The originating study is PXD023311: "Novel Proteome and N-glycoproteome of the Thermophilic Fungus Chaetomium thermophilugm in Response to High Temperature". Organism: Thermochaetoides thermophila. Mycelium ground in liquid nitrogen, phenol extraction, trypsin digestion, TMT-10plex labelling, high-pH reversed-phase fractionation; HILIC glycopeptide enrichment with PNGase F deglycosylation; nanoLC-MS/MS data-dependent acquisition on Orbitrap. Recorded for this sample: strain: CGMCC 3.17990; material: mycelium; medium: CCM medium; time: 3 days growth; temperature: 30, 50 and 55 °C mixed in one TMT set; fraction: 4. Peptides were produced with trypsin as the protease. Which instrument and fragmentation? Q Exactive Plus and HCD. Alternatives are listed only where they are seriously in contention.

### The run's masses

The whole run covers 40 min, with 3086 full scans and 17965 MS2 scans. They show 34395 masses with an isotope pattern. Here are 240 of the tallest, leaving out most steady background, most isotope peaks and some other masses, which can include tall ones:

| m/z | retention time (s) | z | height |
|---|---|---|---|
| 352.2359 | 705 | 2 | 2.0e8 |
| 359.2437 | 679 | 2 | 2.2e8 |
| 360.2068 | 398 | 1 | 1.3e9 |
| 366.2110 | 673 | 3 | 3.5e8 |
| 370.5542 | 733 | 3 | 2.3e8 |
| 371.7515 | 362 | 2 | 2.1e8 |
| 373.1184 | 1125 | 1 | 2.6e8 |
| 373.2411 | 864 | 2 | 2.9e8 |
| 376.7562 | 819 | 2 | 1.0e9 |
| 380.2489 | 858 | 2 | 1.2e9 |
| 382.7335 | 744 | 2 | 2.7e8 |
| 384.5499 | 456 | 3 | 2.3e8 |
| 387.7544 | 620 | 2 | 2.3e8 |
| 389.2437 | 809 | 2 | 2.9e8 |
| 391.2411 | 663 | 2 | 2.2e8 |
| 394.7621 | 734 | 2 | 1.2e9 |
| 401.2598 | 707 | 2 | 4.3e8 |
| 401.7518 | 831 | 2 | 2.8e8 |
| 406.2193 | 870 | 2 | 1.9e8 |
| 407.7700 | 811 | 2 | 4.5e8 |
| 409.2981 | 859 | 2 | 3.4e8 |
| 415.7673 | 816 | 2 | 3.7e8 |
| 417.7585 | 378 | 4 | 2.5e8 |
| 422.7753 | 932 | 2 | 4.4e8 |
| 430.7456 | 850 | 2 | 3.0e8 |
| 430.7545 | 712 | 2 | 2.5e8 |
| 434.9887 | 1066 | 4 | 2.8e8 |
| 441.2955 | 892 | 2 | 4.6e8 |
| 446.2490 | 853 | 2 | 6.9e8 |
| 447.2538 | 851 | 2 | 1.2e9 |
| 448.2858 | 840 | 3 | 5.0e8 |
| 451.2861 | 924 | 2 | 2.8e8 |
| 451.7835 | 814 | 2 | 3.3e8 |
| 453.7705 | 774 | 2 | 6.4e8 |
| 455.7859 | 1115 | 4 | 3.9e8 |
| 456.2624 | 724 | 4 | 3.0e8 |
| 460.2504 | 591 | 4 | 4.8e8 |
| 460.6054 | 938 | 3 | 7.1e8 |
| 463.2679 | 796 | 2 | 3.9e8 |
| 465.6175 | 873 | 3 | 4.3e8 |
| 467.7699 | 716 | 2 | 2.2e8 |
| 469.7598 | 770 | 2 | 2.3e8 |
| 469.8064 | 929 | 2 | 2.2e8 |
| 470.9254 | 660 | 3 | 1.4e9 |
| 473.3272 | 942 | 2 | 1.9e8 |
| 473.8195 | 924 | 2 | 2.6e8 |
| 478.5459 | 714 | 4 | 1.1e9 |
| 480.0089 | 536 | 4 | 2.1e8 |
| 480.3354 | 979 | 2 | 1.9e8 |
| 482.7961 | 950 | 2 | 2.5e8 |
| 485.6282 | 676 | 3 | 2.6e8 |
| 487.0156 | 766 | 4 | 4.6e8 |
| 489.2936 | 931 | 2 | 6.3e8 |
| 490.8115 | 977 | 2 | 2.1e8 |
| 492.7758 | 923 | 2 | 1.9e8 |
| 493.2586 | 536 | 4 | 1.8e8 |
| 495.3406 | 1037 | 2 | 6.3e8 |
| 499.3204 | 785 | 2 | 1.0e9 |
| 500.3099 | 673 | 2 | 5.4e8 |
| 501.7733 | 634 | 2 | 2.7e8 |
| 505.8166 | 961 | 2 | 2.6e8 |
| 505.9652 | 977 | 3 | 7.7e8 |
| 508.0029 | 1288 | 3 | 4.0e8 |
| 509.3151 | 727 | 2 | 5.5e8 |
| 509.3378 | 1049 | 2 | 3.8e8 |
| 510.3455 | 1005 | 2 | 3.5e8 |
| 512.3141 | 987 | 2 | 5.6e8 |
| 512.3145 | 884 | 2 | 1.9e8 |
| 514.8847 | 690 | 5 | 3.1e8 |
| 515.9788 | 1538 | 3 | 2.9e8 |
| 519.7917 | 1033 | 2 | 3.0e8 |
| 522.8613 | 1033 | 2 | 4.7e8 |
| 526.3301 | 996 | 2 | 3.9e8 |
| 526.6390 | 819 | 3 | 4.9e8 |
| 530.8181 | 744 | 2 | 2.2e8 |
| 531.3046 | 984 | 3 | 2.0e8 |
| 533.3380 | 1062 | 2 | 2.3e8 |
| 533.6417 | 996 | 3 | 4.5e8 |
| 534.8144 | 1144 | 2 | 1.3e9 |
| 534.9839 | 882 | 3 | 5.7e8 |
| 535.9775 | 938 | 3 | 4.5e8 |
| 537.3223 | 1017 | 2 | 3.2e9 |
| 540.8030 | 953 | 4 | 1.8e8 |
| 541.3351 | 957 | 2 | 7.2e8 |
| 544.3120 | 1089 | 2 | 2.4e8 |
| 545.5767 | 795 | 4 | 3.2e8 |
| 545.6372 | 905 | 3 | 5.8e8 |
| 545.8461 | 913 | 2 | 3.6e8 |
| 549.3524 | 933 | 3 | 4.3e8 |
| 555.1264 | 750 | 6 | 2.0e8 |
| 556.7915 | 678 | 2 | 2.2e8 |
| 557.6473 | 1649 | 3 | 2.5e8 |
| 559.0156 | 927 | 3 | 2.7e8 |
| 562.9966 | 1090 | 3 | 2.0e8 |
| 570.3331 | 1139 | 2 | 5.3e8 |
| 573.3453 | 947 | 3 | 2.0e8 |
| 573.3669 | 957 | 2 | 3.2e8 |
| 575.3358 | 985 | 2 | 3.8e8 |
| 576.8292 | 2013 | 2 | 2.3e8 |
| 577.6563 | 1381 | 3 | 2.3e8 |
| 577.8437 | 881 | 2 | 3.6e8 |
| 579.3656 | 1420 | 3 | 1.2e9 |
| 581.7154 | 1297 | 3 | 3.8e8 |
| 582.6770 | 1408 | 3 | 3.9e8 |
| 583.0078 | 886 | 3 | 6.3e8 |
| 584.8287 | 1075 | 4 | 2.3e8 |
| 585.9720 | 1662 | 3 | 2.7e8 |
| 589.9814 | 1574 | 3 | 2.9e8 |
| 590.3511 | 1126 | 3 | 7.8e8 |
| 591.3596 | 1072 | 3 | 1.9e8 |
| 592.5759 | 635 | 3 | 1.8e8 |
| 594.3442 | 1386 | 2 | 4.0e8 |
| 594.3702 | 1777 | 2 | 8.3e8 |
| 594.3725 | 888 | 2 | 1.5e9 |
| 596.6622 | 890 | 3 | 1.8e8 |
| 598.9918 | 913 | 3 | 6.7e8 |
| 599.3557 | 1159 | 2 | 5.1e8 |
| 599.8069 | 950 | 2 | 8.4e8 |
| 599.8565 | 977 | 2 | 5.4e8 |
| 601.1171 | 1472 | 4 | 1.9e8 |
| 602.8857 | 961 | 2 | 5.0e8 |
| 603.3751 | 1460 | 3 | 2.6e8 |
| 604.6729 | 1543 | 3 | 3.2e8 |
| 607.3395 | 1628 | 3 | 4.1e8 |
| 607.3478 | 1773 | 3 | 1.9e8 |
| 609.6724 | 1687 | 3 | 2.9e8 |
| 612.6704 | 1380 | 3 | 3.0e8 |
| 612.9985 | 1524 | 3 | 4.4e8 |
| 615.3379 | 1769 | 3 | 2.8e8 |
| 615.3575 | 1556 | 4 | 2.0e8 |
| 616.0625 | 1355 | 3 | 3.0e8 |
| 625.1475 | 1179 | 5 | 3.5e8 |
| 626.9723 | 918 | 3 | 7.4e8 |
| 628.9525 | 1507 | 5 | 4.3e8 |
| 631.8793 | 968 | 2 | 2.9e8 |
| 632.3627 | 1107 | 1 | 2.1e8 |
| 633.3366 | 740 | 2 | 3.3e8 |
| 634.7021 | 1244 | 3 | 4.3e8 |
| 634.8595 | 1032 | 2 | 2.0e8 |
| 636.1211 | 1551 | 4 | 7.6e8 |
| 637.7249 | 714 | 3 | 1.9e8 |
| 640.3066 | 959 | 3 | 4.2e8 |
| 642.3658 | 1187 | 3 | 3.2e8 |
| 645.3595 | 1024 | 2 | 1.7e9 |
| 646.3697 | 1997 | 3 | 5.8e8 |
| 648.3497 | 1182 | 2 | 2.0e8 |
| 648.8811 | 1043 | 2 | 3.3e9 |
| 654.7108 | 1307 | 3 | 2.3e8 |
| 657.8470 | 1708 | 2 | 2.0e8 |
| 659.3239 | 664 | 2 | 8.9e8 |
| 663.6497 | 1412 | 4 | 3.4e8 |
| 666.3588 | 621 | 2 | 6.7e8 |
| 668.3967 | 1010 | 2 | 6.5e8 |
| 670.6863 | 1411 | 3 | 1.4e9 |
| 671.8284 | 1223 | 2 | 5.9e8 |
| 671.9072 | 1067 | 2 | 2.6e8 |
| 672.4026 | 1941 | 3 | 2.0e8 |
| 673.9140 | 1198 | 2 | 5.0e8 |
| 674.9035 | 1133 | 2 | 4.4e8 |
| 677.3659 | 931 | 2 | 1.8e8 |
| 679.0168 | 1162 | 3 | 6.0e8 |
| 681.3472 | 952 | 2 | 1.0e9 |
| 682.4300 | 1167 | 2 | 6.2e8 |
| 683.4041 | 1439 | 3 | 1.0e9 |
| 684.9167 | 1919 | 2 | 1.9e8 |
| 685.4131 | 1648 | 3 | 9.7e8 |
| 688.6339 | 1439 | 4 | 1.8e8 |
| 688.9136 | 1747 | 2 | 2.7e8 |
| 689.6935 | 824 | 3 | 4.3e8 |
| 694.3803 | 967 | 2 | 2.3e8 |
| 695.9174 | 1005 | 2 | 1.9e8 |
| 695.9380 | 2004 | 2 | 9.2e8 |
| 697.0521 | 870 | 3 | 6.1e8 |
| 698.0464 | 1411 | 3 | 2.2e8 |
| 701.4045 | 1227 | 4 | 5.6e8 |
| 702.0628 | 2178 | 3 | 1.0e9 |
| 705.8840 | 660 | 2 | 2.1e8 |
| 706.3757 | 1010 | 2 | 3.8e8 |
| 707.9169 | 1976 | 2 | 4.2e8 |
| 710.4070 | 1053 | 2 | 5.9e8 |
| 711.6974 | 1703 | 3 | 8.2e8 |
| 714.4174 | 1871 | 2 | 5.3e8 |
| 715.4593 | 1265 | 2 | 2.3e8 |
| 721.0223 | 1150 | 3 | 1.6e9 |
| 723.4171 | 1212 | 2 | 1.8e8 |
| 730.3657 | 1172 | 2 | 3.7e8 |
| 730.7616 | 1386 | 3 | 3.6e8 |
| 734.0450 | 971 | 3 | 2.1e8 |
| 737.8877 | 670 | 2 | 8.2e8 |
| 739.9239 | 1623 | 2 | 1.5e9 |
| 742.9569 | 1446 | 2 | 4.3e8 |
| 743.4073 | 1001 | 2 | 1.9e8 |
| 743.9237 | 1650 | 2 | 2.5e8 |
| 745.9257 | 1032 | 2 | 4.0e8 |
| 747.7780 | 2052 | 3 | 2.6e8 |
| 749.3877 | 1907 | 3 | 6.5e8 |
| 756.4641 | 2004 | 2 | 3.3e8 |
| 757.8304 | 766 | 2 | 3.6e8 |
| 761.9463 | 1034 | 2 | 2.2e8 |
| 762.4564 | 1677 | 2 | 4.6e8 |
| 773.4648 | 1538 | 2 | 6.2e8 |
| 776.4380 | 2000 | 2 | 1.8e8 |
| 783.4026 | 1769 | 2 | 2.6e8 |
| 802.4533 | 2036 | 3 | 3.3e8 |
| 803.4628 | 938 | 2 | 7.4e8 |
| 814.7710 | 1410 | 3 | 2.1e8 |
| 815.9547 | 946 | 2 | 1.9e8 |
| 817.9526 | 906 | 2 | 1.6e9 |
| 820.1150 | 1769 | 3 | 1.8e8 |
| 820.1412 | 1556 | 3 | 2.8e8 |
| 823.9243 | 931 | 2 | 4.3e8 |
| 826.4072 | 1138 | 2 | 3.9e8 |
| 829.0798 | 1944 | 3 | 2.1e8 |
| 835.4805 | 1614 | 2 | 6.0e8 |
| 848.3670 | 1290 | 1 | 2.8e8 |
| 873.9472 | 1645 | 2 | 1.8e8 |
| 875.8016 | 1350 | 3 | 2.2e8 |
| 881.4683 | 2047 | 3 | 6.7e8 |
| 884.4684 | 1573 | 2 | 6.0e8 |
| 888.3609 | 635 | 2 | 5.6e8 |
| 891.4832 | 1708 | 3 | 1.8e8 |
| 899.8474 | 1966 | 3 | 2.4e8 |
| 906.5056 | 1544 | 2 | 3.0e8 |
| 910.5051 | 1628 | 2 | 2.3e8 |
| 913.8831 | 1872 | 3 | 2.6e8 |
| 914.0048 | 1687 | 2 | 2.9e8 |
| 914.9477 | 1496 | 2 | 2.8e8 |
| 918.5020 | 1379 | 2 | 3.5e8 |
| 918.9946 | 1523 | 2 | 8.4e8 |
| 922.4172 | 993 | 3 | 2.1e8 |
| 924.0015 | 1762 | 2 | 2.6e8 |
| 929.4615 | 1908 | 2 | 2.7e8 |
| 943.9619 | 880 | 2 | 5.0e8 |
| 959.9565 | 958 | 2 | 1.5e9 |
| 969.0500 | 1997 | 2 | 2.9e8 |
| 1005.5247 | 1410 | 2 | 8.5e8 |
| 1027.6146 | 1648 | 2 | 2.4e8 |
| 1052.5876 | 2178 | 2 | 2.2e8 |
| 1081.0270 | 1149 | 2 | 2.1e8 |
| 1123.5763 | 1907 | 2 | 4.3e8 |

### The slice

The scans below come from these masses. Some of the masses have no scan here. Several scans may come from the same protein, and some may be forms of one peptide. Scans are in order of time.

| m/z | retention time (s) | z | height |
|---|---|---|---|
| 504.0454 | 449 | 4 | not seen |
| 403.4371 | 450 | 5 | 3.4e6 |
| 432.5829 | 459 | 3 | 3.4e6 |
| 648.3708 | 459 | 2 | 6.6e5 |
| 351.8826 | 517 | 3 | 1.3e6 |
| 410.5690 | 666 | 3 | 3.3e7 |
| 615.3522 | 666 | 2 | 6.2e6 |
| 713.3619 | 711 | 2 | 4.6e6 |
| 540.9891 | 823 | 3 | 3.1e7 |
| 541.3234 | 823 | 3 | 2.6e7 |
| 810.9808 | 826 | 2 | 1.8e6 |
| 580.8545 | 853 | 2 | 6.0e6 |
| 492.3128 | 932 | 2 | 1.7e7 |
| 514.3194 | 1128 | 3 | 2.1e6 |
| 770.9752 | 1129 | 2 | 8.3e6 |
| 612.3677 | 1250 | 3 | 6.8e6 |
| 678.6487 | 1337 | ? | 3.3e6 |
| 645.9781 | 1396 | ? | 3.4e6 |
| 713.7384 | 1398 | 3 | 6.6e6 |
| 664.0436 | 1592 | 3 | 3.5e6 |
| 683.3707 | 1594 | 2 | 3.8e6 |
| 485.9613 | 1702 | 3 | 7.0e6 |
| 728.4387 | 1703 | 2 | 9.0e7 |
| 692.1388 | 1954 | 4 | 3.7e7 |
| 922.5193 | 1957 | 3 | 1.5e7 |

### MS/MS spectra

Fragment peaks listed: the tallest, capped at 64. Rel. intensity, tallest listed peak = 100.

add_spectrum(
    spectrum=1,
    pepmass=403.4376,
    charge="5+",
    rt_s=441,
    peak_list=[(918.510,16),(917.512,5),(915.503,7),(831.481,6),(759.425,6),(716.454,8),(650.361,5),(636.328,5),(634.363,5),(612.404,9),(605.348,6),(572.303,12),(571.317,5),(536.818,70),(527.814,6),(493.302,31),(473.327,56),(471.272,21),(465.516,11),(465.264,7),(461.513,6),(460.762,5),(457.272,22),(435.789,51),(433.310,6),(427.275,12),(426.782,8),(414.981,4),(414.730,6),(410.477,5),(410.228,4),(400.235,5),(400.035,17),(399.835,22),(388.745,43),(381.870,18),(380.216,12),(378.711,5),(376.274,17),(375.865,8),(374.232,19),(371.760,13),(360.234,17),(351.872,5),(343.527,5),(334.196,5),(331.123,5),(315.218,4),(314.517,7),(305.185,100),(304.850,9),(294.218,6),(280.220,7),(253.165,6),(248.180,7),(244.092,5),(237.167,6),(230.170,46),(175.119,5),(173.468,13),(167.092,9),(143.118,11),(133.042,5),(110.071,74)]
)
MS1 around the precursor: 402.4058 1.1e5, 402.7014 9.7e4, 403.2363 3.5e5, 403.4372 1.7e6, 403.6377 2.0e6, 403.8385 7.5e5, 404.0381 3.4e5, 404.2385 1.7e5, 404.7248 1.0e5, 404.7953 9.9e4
Suggested sequence: (+229.16)-K(+229.16)C(+57.02)GHSN(+0.98)QLRPK(+229.16), high
Identified fragments:
Imm-H: 110.071
y7++: 536.818
y2+: 473.327
y5++: 435.789
tag ion: 230.170
y6++: 493.302
p-H2O^5: 399.835
b4++: 471.272
b2++: 374.232
b6+++: 381.870
p-NH3^5: 400.035
y1+: 376.274
y4++: 371.760
y5-NH3++: 427.275
b6++: 572.303
y3-NH3+: 612.404
b4+++: 314.517
y2++: 237.167
y7-H2O++: 527.814
b1++: 294.218
y8++: 605.348
int N(+0.98)Q: 244.092
p-NH3^5 isotope: 400.235
int SN(+0.98)Q: 331.123
b5+++: 343.527
b7++: 636.328
Imm-C(cam): 133.042
y3++: 315.218

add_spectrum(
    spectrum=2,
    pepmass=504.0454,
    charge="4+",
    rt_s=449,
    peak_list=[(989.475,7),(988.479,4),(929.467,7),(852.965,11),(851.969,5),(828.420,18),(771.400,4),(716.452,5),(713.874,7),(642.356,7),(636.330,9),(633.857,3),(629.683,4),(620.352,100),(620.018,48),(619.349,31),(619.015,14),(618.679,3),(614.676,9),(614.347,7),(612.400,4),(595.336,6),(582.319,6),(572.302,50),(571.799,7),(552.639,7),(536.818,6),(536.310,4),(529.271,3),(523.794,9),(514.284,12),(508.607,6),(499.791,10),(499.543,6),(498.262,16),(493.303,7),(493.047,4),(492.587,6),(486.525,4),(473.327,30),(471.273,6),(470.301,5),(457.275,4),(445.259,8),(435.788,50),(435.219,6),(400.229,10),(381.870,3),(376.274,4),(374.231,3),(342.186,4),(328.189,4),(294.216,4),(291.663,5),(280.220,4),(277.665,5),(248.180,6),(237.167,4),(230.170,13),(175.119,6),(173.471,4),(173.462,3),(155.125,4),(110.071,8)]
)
Same neutral mass as scan 1, at another charge and at about the same time. Recurring here: scan 1's b6+++, b7++, y1+, y2+, y2++, y5++, y6++ and y7++.
Suggested sequence: (+229.16)-K(+229.16)C(+57.02)GHSN(+0.98)QLRPK(+229.16), high
Identified fragments:
b6++: 572.302
y5++: 435.788
y2+: 473.327
tag ion: 230.170
b9+++: 514.284
p-NH3++++: 499.791
b7++: 636.330
Imm-H: 110.071
y6++: 493.303
y10++: 713.874
p-H2O++++: 499.543
y7++: 536.818
b4++: 471.273
y2++: 237.167
y3-NH3+: 612.400
b1++: 294.216
y1+: 376.274
b6+++: 381.870
y9++: 633.857
b2++: 374.231

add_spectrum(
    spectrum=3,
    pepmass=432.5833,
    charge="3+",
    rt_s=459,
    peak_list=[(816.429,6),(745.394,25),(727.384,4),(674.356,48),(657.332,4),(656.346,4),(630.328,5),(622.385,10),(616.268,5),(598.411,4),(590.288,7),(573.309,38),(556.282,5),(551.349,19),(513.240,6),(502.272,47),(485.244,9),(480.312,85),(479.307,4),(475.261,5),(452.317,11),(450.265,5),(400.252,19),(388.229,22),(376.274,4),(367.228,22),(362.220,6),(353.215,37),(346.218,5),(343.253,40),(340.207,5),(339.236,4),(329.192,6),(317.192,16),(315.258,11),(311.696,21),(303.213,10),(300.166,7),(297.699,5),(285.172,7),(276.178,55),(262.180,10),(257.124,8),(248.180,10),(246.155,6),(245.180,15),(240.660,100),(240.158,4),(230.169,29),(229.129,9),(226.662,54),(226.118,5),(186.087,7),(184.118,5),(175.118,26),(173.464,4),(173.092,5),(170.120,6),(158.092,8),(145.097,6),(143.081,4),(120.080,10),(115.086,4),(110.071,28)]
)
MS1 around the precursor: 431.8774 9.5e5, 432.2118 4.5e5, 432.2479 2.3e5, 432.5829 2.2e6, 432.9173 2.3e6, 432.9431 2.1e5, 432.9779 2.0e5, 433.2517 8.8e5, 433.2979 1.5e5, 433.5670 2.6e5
Suggested sequence: (+229.16)-LHAATANAAAR, high
Identified fragments:
b2++: 240.660
b2+: 480.312
b3++: 276.178
y7+: 674.356
y5+: 502.272
b1+: 343.253
y6+: 573.309
b5-H2O++: 353.215
tag ion: 230.169
Imm-H: 110.071
y1+: 175.118
y8+: 745.394
y4+: 388.229
b4++: 311.696
b3+: 551.349
y3+: 317.192
a1+: 315.258
a2+: 452.317
b4+: 622.385
y2-NH3+: 229.129
y5-NH3+: 485.244
y1-NH3+: 158.092
int ANA: 257.124
y3-NH3+: 300.166
int AN: 186.087
int AT-CO: 145.097
b5++: 362.220
y9+: 816.429
y2+: 246.155
y6-NH3+: 556.282
int AT: 173.092
int AA-CO: 115.086
y7-NH3+: 657.332
y7-H2O+: 656.346
int AA: 143.081
y8-H2O+: 727.384

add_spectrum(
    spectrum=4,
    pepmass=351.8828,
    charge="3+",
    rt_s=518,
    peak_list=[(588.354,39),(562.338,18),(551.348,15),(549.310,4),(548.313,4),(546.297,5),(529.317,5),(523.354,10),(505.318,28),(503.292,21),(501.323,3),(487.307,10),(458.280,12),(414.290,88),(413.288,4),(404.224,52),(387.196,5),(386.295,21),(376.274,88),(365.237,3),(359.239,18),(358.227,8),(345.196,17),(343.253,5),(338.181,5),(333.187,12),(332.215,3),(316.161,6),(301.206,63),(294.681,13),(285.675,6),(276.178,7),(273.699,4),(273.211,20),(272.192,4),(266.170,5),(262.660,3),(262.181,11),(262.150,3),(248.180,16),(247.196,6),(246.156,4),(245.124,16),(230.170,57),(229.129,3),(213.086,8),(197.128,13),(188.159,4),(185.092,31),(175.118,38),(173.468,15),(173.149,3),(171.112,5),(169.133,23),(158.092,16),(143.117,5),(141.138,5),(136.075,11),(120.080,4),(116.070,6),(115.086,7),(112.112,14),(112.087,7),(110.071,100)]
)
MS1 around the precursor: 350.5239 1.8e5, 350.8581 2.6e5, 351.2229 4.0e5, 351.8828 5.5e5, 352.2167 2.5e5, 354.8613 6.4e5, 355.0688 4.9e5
Suggested sequence: (+229.16)-ALHVAASR, high
Identified fragments:
Imm-H: 110.071
b2+: 414.290
b1+: 301.206
tag ion: 230.170
y4+: 404.224
y1+: 175.118
a2+: 386.295
y5+: 503.292
a1+: 273.211
y1-NH3+: 158.092
y2-NH3+: 245.124
b3+: 551.348
y3+: 333.187
a3+: 523.354
b3++: 276.178
Imm-R-NH3: 112.087
y3-NH3+: 316.161
y4-NH3+: 387.196
int VA: 171.112
int VA-CO: 143.117
y2+: 262.150

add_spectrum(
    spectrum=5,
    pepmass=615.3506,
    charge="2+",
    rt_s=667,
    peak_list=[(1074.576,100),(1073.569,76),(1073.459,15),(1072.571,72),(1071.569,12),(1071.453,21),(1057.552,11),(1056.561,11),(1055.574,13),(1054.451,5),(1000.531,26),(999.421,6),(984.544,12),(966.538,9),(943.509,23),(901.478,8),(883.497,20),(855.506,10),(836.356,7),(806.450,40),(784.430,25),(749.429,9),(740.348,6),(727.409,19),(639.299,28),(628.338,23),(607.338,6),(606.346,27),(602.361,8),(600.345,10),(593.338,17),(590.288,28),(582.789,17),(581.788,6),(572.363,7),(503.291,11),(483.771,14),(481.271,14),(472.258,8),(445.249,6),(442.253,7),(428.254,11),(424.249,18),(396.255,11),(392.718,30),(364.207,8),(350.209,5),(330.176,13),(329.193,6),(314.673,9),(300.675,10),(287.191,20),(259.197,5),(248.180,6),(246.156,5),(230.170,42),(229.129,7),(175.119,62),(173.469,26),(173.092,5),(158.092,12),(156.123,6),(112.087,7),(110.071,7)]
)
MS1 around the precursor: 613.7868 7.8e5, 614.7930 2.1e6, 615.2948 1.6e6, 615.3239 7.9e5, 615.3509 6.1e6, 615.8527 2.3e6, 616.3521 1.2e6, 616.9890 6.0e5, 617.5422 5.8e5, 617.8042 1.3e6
Suggested sequence: (+229.16)-GHGFVGVTAR, high
Identified fragments:
y1+: 175.119
tag ion: 230.170
y8+: 806.450
b6++: 392.718
p-H2O++: 606.346
b6+: 784.430
b4+: 628.338
y9+: 943.509
b1+: 287.191
b7+: 883.497
b5+: 727.409
b2+: 424.249
b8-H2O++: 483.771
b3+: 481.271
b9+: 1055.574
y3-NH3+: 330.176
y1-NH3+: 158.092
b8+: 984.544
a2+: 396.255
y5+: 503.291
a7+: 855.506
a4+: 600.345
y7+: 749.429
b8-H2O+: 966.538
b5++: 364.207
y6+: 602.361
y9++: 472.258
y2-NH3+: 229.129
Imm-R-NH3: 112.087
b7++: 442.253
Imm-H: 110.071
y3-H2O+: 329.193
y2+: 246.156
int TA: 173.092
a1+: 259.197
Probably mixed in: (+229.16)-YMDTQGER/2 at m/z 614.80, with y5+ 590.288, b3+ 639.299, b4+ 740.348, y7+ 836.356

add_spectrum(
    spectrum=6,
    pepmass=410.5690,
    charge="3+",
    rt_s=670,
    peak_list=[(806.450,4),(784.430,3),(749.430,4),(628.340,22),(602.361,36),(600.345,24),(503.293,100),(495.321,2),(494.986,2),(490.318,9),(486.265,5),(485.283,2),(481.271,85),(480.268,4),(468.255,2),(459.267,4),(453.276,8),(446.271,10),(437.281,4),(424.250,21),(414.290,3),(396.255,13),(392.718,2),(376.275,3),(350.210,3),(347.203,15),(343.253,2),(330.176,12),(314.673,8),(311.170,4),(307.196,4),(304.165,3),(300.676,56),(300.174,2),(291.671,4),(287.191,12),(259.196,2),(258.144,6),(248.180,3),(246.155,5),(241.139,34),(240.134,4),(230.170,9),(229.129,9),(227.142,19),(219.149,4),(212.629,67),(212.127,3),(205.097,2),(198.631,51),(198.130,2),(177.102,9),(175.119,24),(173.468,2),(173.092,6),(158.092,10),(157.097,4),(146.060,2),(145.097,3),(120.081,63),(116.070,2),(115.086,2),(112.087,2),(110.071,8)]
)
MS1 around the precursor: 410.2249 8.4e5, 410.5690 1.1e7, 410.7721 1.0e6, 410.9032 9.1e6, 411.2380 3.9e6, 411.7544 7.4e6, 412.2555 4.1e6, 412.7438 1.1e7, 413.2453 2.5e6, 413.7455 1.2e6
The same neutral mass as scan 5, in a different charge state and at about the same time. The peaks in common include that scan's b6+, b6++, y1+, y2+, y5+, y6+, y7+ and y8+.
Suggested sequence: (+229.16)-GHGFVGVTAR, high
Identified fragments:
y5+: 503.293
b3+: 481.271
b2++: 212.629
Imm-F: 120.081
y6+: 602.361
b3++: 241.139
y1+: 175.119
a4+: 600.345
b4+: 628.340
b2+: 424.250
y3+: 347.203
a2+: 396.255
b1+: 287.191
y3-NH3+: 330.176
y4+: 446.271
y1-NH3+: 158.092
int GF-CO: 177.102
tag ion: 230.170
y2-NH3+: 229.129
b4++: 314.673
a3+: 453.276
Imm-H: 110.071
int GVT: 258.144
int TA: 173.092
y2+: 246.155
y5-NH3+: 486.265
y7+: 749.430
int GVT-H2O: 240.134
int VG: 157.097
y8+: 806.450
int TA-CO: 145.097
int GFV: 304.165
b6+: 784.430
a1+: 259.196
int GF: 205.097
b6++: 392.718
y5-H2O+: 485.283
Imm-R-NH3: 112.087

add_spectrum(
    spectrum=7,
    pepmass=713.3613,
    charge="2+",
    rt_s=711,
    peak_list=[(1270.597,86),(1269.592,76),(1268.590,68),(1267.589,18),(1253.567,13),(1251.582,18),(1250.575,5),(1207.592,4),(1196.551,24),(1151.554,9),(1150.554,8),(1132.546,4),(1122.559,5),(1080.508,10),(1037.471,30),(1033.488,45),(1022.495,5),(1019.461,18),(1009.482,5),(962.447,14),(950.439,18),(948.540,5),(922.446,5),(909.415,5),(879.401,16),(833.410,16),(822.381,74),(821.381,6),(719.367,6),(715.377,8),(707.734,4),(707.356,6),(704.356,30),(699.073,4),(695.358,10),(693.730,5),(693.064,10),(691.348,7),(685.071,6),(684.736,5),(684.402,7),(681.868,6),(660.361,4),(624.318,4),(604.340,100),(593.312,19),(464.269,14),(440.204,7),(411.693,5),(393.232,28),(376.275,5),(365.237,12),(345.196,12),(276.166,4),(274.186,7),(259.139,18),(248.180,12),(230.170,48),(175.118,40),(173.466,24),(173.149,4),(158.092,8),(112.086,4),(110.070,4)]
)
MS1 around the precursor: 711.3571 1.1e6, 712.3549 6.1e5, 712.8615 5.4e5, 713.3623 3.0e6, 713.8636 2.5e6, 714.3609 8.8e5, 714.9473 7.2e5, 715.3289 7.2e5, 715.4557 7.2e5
Suggested sequence: (+229.16)-YAENN(+0.98)GASITR, high
Identified fragments:
y6+: 604.340
b5+: 822.381
tag ion: 230.170
y10+: 1033.488
y1+: 175.118
b8+: 1037.471
p-H2O++: 704.356
b1+: 393.232
b3+: 593.312
b7+: 950.439
b8-H2O+: 1019.461
y2-NH3+: 259.139
y8+: 833.410
b6+: 879.401
y9+: 962.447
b2+: 464.269
a1+: 365.237
b9+ isotope: 1151.554
b9+: 1150.554
y1-NH3+: 158.092
b4+: 707.356
y7+: 719.367
a7+: 922.446
a9+: 1122.559
a8+: 1009.482
Imm-R-NH3: 112.086
y2+: 276.166
b9-H2O+: 1132.546

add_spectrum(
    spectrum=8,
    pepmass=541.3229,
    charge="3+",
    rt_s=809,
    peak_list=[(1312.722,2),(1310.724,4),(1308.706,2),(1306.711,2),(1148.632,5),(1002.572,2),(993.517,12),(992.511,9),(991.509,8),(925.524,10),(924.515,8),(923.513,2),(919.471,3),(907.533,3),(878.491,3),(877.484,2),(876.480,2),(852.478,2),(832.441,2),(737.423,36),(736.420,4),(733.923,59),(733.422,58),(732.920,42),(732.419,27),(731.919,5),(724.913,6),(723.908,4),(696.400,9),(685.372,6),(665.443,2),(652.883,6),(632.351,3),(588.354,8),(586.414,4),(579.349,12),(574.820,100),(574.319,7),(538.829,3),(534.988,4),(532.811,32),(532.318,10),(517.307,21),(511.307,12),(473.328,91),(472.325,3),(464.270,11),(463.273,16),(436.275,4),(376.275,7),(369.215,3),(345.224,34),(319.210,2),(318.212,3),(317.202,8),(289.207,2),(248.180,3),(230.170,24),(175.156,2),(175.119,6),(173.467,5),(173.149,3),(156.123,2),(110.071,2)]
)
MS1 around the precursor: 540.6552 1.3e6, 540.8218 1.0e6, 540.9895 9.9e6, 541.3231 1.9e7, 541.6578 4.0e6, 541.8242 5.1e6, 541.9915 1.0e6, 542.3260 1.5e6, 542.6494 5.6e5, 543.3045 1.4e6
Suggested sequence: (+229.16)-SFPK(+229.16)DDPK(+229.16) with an M+1 precursor, high
Identified fragments:
b6++: 574.820
y2+: 473.328
tag ion: 230.170
b5++: 517.307
y6++: 579.349
b2+: 464.270
b1+: 317.202
y3+: 588.354
y1+: 376.275
y4-H2O+: 685.372
y7++: 652.883
b6+: 1148.632
p-H2O+++: 534.988
a2+: 436.275
a1+: 289.207

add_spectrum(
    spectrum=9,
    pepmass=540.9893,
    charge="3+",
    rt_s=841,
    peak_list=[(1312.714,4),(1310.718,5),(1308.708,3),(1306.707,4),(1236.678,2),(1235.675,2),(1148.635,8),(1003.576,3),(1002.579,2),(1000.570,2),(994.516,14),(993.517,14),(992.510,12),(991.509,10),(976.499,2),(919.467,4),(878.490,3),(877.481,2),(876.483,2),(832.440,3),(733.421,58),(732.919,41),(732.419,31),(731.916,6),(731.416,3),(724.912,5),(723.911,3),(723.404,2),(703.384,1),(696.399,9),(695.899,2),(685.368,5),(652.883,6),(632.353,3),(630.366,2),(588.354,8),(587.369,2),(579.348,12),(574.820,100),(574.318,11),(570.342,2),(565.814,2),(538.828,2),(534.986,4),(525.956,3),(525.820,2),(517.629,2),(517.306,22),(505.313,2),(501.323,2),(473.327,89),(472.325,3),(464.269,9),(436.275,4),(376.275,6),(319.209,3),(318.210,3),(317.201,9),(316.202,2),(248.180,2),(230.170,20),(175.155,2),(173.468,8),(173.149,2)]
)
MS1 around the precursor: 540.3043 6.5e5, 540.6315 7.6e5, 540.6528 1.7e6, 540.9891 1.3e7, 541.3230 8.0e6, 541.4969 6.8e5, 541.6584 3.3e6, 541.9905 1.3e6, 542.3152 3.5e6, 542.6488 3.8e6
Suggested sequence: (+229.16)-SFPK(+229.16)DDPK(+229.16), high
Identified fragments:
b6++: 574.820
y2+: 473.327
b5++: 517.306
tag ion: 230.170
y6++: 579.348
b2+: 464.269
b1+: 317.201
y3+: 588.354
b6+: 1148.635
y1+: 376.275
y7++: 652.883
y4-H2O+: 685.368
p-H2O+++: 534.986
a2+: 436.275
y3-H2O+: 570.342
b6-H2O++: 565.814
y4+: 703.384

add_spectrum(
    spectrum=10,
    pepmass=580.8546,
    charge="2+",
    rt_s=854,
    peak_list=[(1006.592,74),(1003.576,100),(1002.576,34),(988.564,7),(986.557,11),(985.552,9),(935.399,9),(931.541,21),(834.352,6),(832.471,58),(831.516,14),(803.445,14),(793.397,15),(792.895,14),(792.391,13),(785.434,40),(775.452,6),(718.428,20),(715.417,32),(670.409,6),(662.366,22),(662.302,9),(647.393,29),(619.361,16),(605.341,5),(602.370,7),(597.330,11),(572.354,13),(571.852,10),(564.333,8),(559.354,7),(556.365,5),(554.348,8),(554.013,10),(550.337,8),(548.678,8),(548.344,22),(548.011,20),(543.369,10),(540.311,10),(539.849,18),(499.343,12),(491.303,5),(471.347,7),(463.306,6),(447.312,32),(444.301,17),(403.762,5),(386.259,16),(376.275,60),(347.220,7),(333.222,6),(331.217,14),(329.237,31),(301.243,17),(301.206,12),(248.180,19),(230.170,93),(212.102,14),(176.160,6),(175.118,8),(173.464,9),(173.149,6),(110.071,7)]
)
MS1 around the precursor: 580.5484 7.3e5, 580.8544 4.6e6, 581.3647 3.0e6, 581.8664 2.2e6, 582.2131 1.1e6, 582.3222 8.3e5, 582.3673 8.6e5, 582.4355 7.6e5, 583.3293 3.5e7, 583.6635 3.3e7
Suggested sequence: (+229.16)-VGLGNDK(+229.16), high
Identified fragments:
tag ion: 230.170
y1+: 376.275
y6+: 832.471
b6+: 785.434
b1+: 329.237
y4+: 662.366
a1+: 301.243
b2+: 386.259
p-H2O++ isotope: 572.354
b3+: 499.343
p-H2O++: 571.852
a3+: 471.347
y5+: 775.452
b5+: 670.409
y3+: 605.341
b4+: 556.365
y2+: 491.303

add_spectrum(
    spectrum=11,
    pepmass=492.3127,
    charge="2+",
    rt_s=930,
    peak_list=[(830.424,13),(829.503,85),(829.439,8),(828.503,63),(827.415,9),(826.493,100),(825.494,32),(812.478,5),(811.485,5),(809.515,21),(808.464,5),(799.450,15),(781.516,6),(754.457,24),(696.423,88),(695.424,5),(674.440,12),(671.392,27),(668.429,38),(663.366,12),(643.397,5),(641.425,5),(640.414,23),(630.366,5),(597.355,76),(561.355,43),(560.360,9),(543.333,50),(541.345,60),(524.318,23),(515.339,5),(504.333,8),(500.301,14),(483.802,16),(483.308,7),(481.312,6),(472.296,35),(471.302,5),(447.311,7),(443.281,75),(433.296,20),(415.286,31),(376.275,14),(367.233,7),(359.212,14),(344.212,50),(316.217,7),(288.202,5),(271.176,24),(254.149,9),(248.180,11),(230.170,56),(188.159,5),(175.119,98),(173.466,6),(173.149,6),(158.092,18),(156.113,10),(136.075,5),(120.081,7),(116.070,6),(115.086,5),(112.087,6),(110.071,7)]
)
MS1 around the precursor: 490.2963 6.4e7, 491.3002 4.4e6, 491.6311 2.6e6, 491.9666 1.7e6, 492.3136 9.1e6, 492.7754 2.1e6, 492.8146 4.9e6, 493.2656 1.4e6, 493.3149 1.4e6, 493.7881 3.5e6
Suggested sequence: (+229.16)-NVPGVLR, low
Identified fragments:
y1+: 175.119
b5+: 696.423
b4+: 597.355
b2+: 443.281
y5+: 541.345
tag ion: 230.170
b1+: 344.212
a5+: 668.429
a2+: 415.286
y5++: 271.176
y6+: 640.414
y5-NH3+: 524.318
y1-NH3+: 158.092
p-NH3++: 483.802
int VPG: 254.149
p-H2O++: 483.308
a1+: 316.217
int PGVL: 367.233
Imm-R-NH3: 112.087
y2+: 288.202

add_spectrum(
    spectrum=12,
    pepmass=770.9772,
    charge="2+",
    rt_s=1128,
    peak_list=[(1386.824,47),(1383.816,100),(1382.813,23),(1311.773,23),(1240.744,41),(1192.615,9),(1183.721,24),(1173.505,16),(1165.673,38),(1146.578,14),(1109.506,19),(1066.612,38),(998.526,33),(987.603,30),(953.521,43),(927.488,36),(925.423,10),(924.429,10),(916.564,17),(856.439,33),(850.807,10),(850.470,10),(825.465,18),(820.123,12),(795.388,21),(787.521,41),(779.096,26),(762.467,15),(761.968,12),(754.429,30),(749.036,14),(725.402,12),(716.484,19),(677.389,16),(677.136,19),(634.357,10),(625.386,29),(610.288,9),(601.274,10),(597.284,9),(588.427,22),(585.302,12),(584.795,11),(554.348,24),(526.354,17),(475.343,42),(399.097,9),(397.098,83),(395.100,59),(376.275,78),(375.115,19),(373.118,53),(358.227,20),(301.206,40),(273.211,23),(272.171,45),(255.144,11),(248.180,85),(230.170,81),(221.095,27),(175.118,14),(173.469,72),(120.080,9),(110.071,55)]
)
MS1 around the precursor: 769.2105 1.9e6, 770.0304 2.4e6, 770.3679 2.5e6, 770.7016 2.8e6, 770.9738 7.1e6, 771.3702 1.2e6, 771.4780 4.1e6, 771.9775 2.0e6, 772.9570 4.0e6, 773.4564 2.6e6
Suggested sequence: (+229.16)-AGPVAEAQIVK(+229.16), high
Identified fragments:
tag ion: 230.170
y1+: 376.275
b8+: 953.521
y2+: 475.343
y5+: 787.521
y10+: 1240.744
b1+: 301.206
b10+: 1165.673
b9+: 1066.612
b6+: 754.429
y7+: 987.603
b5+: 625.386
b4+: 554.348
y9+: 1183.721
a1+: 273.211
y3+: 588.427
b2+: 358.227
y4+: 716.484
b7+: 825.465
y6+: 916.564
a4+: 526.354
p-NH3++: 762.467
p-H2O++: 761.968

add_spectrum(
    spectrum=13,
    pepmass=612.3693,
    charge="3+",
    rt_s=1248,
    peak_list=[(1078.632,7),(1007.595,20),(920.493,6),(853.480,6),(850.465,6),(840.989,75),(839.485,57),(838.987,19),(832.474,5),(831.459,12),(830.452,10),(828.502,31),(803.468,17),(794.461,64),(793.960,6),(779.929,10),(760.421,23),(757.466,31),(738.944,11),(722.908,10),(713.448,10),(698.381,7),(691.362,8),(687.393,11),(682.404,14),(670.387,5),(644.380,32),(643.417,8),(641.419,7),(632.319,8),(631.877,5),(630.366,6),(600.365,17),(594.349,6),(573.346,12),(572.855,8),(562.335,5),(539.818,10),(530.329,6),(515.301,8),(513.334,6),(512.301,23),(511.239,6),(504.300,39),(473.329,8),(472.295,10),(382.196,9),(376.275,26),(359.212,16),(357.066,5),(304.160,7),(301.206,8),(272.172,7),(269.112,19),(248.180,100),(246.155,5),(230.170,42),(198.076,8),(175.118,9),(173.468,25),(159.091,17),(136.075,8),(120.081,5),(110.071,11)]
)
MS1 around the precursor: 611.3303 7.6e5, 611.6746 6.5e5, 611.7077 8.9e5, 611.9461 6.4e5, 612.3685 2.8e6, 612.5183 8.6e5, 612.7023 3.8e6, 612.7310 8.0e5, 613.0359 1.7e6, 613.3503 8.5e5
Suggested sequence: unassigned

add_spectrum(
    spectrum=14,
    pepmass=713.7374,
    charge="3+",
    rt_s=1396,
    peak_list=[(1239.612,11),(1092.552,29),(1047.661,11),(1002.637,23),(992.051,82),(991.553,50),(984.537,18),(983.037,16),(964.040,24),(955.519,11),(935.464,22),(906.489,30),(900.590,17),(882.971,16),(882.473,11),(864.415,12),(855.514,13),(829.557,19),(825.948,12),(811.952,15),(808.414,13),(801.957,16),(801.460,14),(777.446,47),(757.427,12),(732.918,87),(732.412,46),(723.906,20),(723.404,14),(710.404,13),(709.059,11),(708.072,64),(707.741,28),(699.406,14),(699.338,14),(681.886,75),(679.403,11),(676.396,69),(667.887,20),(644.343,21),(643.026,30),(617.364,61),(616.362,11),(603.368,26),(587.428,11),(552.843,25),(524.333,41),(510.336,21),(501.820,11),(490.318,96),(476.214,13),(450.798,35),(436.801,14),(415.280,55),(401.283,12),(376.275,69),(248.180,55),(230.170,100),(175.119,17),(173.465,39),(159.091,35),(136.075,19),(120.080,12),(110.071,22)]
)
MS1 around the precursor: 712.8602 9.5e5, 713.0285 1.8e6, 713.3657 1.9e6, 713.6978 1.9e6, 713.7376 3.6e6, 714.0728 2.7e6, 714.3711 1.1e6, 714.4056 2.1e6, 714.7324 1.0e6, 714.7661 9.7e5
Suggested sequence: (+229.16)-K(+229.16)IEAFGEETWNK(+229.16), high
Identified fragments:
tag ion: 230.170
y2+: 490.318
b8++: 681.886
y1+: 376.275
y3+: 676.396
p-H2O+++ isotope: 708.072
b7++: 617.364
b3++: 415.280
y4+: 777.446
b9++: 732.412
b5++: 524.333
Imm-W: 159.091
b4++: 450.798
y5+: 906.489
y7+: 1092.552
p-H2O+++: 707.741
b6++: 552.843
b9-H2O++ isotope: 723.906
b3+: 829.557
b4+: 900.590
b11++ isotope: 882.971
b9-H2O++: 723.404
Imm-F: 120.080
b1+: 587.428
b5+: 1047.661
y8+: 1239.612
b11++: 882.473

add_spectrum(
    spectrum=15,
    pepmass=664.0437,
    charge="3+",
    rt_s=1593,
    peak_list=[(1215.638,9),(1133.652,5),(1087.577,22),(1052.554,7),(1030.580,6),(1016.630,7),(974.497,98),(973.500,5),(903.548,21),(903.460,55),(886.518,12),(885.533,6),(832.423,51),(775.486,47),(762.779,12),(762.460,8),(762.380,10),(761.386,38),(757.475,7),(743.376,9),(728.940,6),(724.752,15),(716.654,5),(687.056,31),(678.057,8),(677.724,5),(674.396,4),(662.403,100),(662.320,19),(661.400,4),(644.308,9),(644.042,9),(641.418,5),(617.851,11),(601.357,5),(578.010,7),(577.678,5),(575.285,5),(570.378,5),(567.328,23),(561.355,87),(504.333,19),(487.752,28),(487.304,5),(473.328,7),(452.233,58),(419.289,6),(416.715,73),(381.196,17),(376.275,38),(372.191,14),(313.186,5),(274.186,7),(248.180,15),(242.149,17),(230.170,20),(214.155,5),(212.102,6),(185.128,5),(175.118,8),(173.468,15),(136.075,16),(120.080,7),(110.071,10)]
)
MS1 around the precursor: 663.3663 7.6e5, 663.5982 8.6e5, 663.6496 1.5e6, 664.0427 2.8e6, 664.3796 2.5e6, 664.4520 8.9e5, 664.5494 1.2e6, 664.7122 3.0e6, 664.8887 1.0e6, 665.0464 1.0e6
Suggested sequence: (+229.16)-SEESVAAALQLTGQK(+229.16), high
Identified fragments:
y4+: 662.403
b8+: 974.497
y3+: 561.355
b7+: 903.460
b6+: 832.423
y5+: 775.486
y1+: 376.275
b5+: 761.386
b9+: 1087.577
y6+: 903.548
tag ion: 230.170
b4+: 662.320
y2+: 504.333
int LQ: 242.149
y6-NH3+: 886.518
b4-H2O+: 644.308
b10+: 1215.638
b5-H2O+: 743.376
y7+: 1016.630
y5-H2O+: 757.475
y6-H2O+: 885.533
int AL: 185.128
int ALQ: 313.186
int LQ-CO: 214.155
y2-NH3+: 487.304
b3+: 575.285

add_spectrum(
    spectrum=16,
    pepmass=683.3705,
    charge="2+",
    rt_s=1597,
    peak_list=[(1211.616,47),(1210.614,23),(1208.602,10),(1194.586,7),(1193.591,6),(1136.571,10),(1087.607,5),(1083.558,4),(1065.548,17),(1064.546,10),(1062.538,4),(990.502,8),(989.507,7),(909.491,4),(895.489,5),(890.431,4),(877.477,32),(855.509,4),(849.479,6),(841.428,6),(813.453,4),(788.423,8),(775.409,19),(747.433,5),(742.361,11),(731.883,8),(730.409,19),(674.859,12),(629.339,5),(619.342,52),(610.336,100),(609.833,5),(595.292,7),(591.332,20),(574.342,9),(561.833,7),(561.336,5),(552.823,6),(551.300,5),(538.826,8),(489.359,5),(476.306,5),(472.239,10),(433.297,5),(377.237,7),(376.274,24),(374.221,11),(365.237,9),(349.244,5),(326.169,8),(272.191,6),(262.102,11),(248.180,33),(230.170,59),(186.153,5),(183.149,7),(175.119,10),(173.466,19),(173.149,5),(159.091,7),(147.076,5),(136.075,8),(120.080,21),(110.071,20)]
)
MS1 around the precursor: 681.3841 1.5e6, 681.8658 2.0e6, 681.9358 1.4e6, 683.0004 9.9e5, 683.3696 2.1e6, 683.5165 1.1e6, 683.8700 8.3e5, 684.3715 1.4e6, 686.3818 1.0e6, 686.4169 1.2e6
Suggested sequence: (+229.16)-FVDRFPLDQ, high
Identified fragments:
b8++: 610.336
tag ion: 230.170
b5-NH3+: 877.477
Imm-F: 120.080
b3+: 591.332
b4-NH3+: 730.409
y6+: 775.409
p-NH3++: 674.859
b4++: 374.221
y2+: 262.102
y4+: 472.239
int PLD: 326.169
y8+ isotope: 990.502
y8+: 989.507
b1+: 377.237
b7++: 552.823
y1+: 147.076
b2+: 476.306
b4+: 747.433
a1+: 349.244
b7-NH3+: 1087.607
y7+: 890.431

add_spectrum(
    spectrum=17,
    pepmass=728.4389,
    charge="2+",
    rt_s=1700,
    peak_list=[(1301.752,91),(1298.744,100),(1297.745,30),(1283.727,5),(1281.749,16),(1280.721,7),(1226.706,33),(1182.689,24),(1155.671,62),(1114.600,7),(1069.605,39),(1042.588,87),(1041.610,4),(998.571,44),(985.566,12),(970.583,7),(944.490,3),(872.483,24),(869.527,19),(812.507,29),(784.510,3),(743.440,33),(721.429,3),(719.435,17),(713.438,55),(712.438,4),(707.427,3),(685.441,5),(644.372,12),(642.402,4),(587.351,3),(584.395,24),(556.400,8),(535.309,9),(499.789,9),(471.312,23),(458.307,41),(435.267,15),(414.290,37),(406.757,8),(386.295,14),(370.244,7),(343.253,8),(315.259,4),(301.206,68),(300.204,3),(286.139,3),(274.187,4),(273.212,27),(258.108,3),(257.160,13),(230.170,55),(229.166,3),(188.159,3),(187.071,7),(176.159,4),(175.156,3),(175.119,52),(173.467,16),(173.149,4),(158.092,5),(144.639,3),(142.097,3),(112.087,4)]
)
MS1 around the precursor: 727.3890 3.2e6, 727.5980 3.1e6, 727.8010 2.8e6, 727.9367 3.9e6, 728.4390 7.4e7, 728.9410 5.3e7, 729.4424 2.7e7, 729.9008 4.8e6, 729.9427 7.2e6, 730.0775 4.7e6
Suggested sequence: (+229.16)-AIGIEVGEALVR, high
Identified fragments:
y10+: 1042.588
b1+: 301.206
y11+: 1155.671
tag ion: 230.170
b5+: 713.438
y1+: 175.119
b8+: 998.571
y4+: 458.307
b9+: 1069.605
b2+: 414.290
y7+: 743.440
b6+: 812.507
a1+: 273.212
y8+: 872.483
b4+: 584.395
b10+: 1182.689
b3+: 471.312
b7+: 869.527
p-H2O++: 719.435
b11+: 1281.749
a2+: 386.295
y2-NH3+: 257.160
y6+: 644.372
y9+: 985.566
a4+: 556.400
int GE: 187.071
y3-NH3+: 370.244
a5+: 685.441
y1-NH3+: 158.092
y2+: 274.187
a9+: 1041.610
Imm-R-NH3: 112.087
int GEA: 258.108
y5+: 587.351
a6+: 784.510
int EVG: 286.139

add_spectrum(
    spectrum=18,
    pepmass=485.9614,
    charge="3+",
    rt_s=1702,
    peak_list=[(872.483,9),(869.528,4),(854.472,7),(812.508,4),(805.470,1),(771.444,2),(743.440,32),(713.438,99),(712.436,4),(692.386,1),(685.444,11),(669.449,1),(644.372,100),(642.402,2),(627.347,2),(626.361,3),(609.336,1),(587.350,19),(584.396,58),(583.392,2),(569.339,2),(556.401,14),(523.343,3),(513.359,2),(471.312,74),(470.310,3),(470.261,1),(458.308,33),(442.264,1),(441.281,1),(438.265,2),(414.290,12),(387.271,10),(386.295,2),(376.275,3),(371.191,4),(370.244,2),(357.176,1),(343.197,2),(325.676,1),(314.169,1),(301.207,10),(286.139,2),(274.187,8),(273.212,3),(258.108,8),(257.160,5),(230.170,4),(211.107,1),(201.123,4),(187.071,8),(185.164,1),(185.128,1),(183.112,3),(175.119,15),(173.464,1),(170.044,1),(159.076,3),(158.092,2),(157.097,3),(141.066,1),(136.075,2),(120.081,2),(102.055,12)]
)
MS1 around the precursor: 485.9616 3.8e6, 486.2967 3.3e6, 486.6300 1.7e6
Same neutral mass as scan 17, in a different charge state and at about the same time. Recurring here: that scan's b7+, y1+, y2+, y4+, y5+, y6+, y7+ and y8+.
Suggested sequence: (+229.16)-AIGIEVGEALVR, high
Identified fragments:
y6+: 644.372
b5+: 713.438
b3+: 471.312
b4+: 584.396
y4+: 458.308
y7+: 743.440
y5+: 587.350
y1+: 175.119
a4+: 556.401
Imm-E: 102.055
b2+: 414.290
a5+: 685.444
y3+: 387.271
b1+: 301.207
y8+: 872.483
int GEA: 258.108
y2+: 274.187
int GE: 187.071
y8-H2O+: 854.472
y2-NH3+: 257.160
b6+: 812.508
b7+: 869.528
tag ion: 230.170
int GEAL: 371.191
y6-H2O+: 626.361
int GE-CO: 159.076
a1+: 273.212
int VG: 157.097
y5-H2O+: 569.339
a2+: 386.295
y3-NH3+: 370.244
y6-NH3+: 627.347
int EVG: 286.139
y1-NH3+: 158.092
y4-NH3+: 441.281
int AL: 185.128
int VGEA: 357.176
int EAL: 314.169

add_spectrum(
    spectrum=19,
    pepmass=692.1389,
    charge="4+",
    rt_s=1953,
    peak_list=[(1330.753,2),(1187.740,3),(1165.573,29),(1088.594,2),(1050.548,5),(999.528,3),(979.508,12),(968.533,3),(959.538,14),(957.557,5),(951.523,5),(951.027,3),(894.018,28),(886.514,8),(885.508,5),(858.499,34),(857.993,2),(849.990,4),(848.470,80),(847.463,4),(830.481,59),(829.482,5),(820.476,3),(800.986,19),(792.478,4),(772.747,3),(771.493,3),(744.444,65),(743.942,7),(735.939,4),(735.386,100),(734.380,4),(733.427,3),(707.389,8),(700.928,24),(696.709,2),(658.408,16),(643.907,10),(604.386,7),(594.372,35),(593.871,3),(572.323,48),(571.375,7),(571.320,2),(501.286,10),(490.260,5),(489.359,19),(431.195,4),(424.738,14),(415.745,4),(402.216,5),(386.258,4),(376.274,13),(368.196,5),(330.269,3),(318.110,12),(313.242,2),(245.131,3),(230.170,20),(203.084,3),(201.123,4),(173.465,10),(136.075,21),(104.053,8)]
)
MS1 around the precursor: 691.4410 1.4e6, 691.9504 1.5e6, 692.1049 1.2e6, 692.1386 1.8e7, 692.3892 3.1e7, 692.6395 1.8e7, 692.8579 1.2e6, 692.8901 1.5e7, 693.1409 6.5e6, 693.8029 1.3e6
Suggested sequence: (+229.16)-GDVAYLMADISNVK(+229.16)PEDIK(+229.16), high
Identified fragments:
b5+: 735.386
b6+: 848.470
y9++: 744.444
y5+: 830.481
b4+: 572.323
y6++: 594.372
y11++: 858.499
b9+: 1165.573
y12++: 894.018
y8++: 700.928
Imm-Y: 136.075
tag ion: 230.170
y2+: 489.359
y10++: 800.986
int SNVK(+229.16): 658.408
y13++: 959.538
y1+: 376.274
b7+: 979.508
int MAD: 318.110
y7++: 643.907
b3+: 501.286
Imm-M: 104.053
a5+: 707.389
y3+: 604.386
int NVK(+229.16): 571.375
b8+: 1050.548
y13-NH3++ isotope: 951.523
y12-NH3++: 885.508
b2+: 402.216
y11-NH3++: 849.990
int LMAD: 431.195
int IS: 201.123
y5++: 415.745
y10-NH3++: 792.478
y13-NH3++: 951.027
y4+: 733.427
a6+: 820.476
y6+: 1187.740
int MA: 203.084
b14++: 968.533
int LM: 245.131

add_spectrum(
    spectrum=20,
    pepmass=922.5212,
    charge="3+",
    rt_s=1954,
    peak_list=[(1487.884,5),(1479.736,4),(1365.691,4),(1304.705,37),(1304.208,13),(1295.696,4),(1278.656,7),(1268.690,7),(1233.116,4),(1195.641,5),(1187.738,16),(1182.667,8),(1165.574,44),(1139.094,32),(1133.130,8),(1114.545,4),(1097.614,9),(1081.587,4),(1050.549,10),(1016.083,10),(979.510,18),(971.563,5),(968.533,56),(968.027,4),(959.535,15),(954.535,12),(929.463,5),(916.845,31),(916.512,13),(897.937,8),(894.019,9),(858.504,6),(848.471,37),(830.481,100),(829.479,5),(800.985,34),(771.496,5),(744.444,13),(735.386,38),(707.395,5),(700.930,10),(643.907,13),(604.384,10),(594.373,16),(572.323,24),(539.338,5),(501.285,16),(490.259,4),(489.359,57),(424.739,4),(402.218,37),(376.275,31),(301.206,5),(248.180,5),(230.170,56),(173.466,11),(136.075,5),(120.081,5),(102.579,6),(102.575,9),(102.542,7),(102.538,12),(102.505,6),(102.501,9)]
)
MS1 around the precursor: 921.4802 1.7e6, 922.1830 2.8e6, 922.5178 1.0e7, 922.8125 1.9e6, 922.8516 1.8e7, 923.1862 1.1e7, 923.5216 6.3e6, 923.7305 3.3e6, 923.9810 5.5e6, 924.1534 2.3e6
Same neutral mass as scan 19, at another charge and at about the same time. Shared peaks include scan 19's y6++, y7++, y8++, y9++, y10++, y11++, y12++ and y13++.
Suggested sequence: (+229.16)-GDVAYLMADISNVK(+229.16)PEDIK(+229.16), fairly high
Identified fragments:
y5+: 830.481
y2+: 489.359
tag ion: 230.170
b14++: 968.533
b9+: 1165.574
b5+: 735.386
b6+: 848.471
b2+: 402.218
y10++: 800.985
b17++: 1139.094
p-NH3+++: 916.845
y1+: 376.275
b4+: 572.323
b7+: 979.510
y6+: 1187.738
b3+: 501.285
y6++: 594.373
y13++: 959.535
p-H2O+++: 916.512
y9++: 744.444
y7++: 643.907
y3+: 604.384
y14++: 1016.083
b8+: 1050.549
y8++: 700.930
y15++: 1097.614
y12++: 894.019
y16++: 1133.130
y17++: 1182.667
b10+: 1278.656
y11++: 858.504
Imm-Y: 136.075
y9+: 1487.884
a5+: 707.395
b18++: 1195.641
b12+: 1479.736
b16++: 1081.587
b11+: 1365.691

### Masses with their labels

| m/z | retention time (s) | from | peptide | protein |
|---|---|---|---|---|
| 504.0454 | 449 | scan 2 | (+229.16)-K(+229.16)C(+57.02)GHSN(+0.98)QLRPK(+229.16) | Putative ribosomal protein (G0S8G4) |
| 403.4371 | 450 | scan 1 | (+229.16)-K(+229.16)C(+57.02)GHSN(+0.98)QLRPK(+229.16) | Putative ribosomal protein (G0S8G4) |
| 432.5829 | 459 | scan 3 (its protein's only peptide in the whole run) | (+229.16)-LHAATANAAAR | Uncharacterized protein (G0RXW3) (rests on one peptide) |
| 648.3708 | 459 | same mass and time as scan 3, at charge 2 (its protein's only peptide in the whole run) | (+229.16)-LHAATANAAAR | Uncharacterized protein (G0RXW3) (rests on one peptide) |
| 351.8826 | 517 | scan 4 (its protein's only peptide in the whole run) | (+229.16)-ALHVAASR | Uncharacterized protein (G0S4X0) (rests on one peptide) |
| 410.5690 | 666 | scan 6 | (+229.16)-GHGFVGVTAR | Large ribosomal subunit protein uL3 (G0RXW1) |
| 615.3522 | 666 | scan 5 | (+229.16)-GHGFVGVTAR | Large ribosomal subunit protein uL3 (G0RXW1) |
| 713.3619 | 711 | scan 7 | (+229.16)-YAENN(+0.98)GASITR | Large ribosomal subunit protein uL3 (G0RXW1) |
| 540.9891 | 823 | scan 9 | (+229.16)-SFPK(+229.16)DDPK(+229.16) | Large ribosomal subunit protein uL3 (G0RXW1) |
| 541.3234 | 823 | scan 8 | (+229.16)-SFPK(+229.16)DDPK(+229.16) with an M+1 precursor | Large ribosomal subunit protein uL3 (G0RXW1) |
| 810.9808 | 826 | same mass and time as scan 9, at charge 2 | (+229.16)-SFPK(+229.16)DDPK(+229.16) | Large ribosomal subunit protein uL3 (G0RXW1) |
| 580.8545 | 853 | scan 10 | (+229.16)-VGLGNDK(+229.16) | RNA splicing factor (Pad-1)-like protein (G0RYJ9) |
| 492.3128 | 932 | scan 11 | (+229.16)-NVPGVLR (only a guess) | 2-oxoglutarate reductase (G0S7G7), if the peptide is right |
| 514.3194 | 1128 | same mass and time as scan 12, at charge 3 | (+229.16)-AGPVAEAQIVK(+229.16) | RNA splicing factor (Pad-1)-like protein (G0RYJ9) |
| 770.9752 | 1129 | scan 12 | (+229.16)-AGPVAEAQIVK(+229.16) | RNA splicing factor (Pad-1)-like protein (G0RYJ9) |
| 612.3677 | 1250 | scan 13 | unassigned | - |
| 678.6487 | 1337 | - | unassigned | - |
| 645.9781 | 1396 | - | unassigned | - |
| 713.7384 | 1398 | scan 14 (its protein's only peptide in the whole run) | (+229.16)-K(+229.16)IEAFGEETWNK(+229.16) | Mitochondrial import inner membrane translocase subunit Tim21 (G0S3T8) (rests on one peptide) |
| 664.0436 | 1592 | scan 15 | (+229.16)-SEESVAAALQLTGQK(+229.16) | RNA splicing factor (Pad-1)-like protein (G0RYJ9) |
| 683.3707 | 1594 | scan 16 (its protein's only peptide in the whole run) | (+229.16)-FVDRFPLDQ | Catalase (G0S5M7) (rests on one peptide) |
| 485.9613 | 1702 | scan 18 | (+229.16)-AIGIEVGEALVR | 2-oxoglutarate reductase (G0S7G7) |
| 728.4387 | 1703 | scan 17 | (+229.16)-AIGIEVGEALVR | 2-oxoglutarate reductase (G0S7G7) |
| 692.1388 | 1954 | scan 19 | (+229.16)-GDVAYLMADISNVK(+229.16)PEDIK(+229.16) | 2-oxoglutarate reductase (G0S7G7) |
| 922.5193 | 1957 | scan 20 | (+229.16)-GDVAYLMADISNVK(+229.16)PEDIK(+229.16) | 2-oxoglutarate reductase (G0S7G7) |

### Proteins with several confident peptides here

- Scans 5, 6, 7, 8 and 9: 3 peptides of Large ribosomal subunit protein uL3 (CTHT_0004490, G0RXW1, Chaetomium thermophilum). These scans cover residues 31-38, 137-147 and 224-233 of its 392 residues.
- Scans 10, 12 and 15: 3 peptides of RNA splicing factor (Pad-1)-like protein (CTHT_0006960, G0RYJ9, Chaetomium thermophilum). These scans cover residues 253-263, 280-294 and 399-405 of its 594 residues.
- Scans 17, 18, 19 and 20: 2 peptides of 2-oxoglutarate reductase (CTHT_0028080, G0S7G7, Chaetomium thermophilum). These scans cover residues 364-375 and 438-456 of its 475 residues. Scan 11 may belong here too.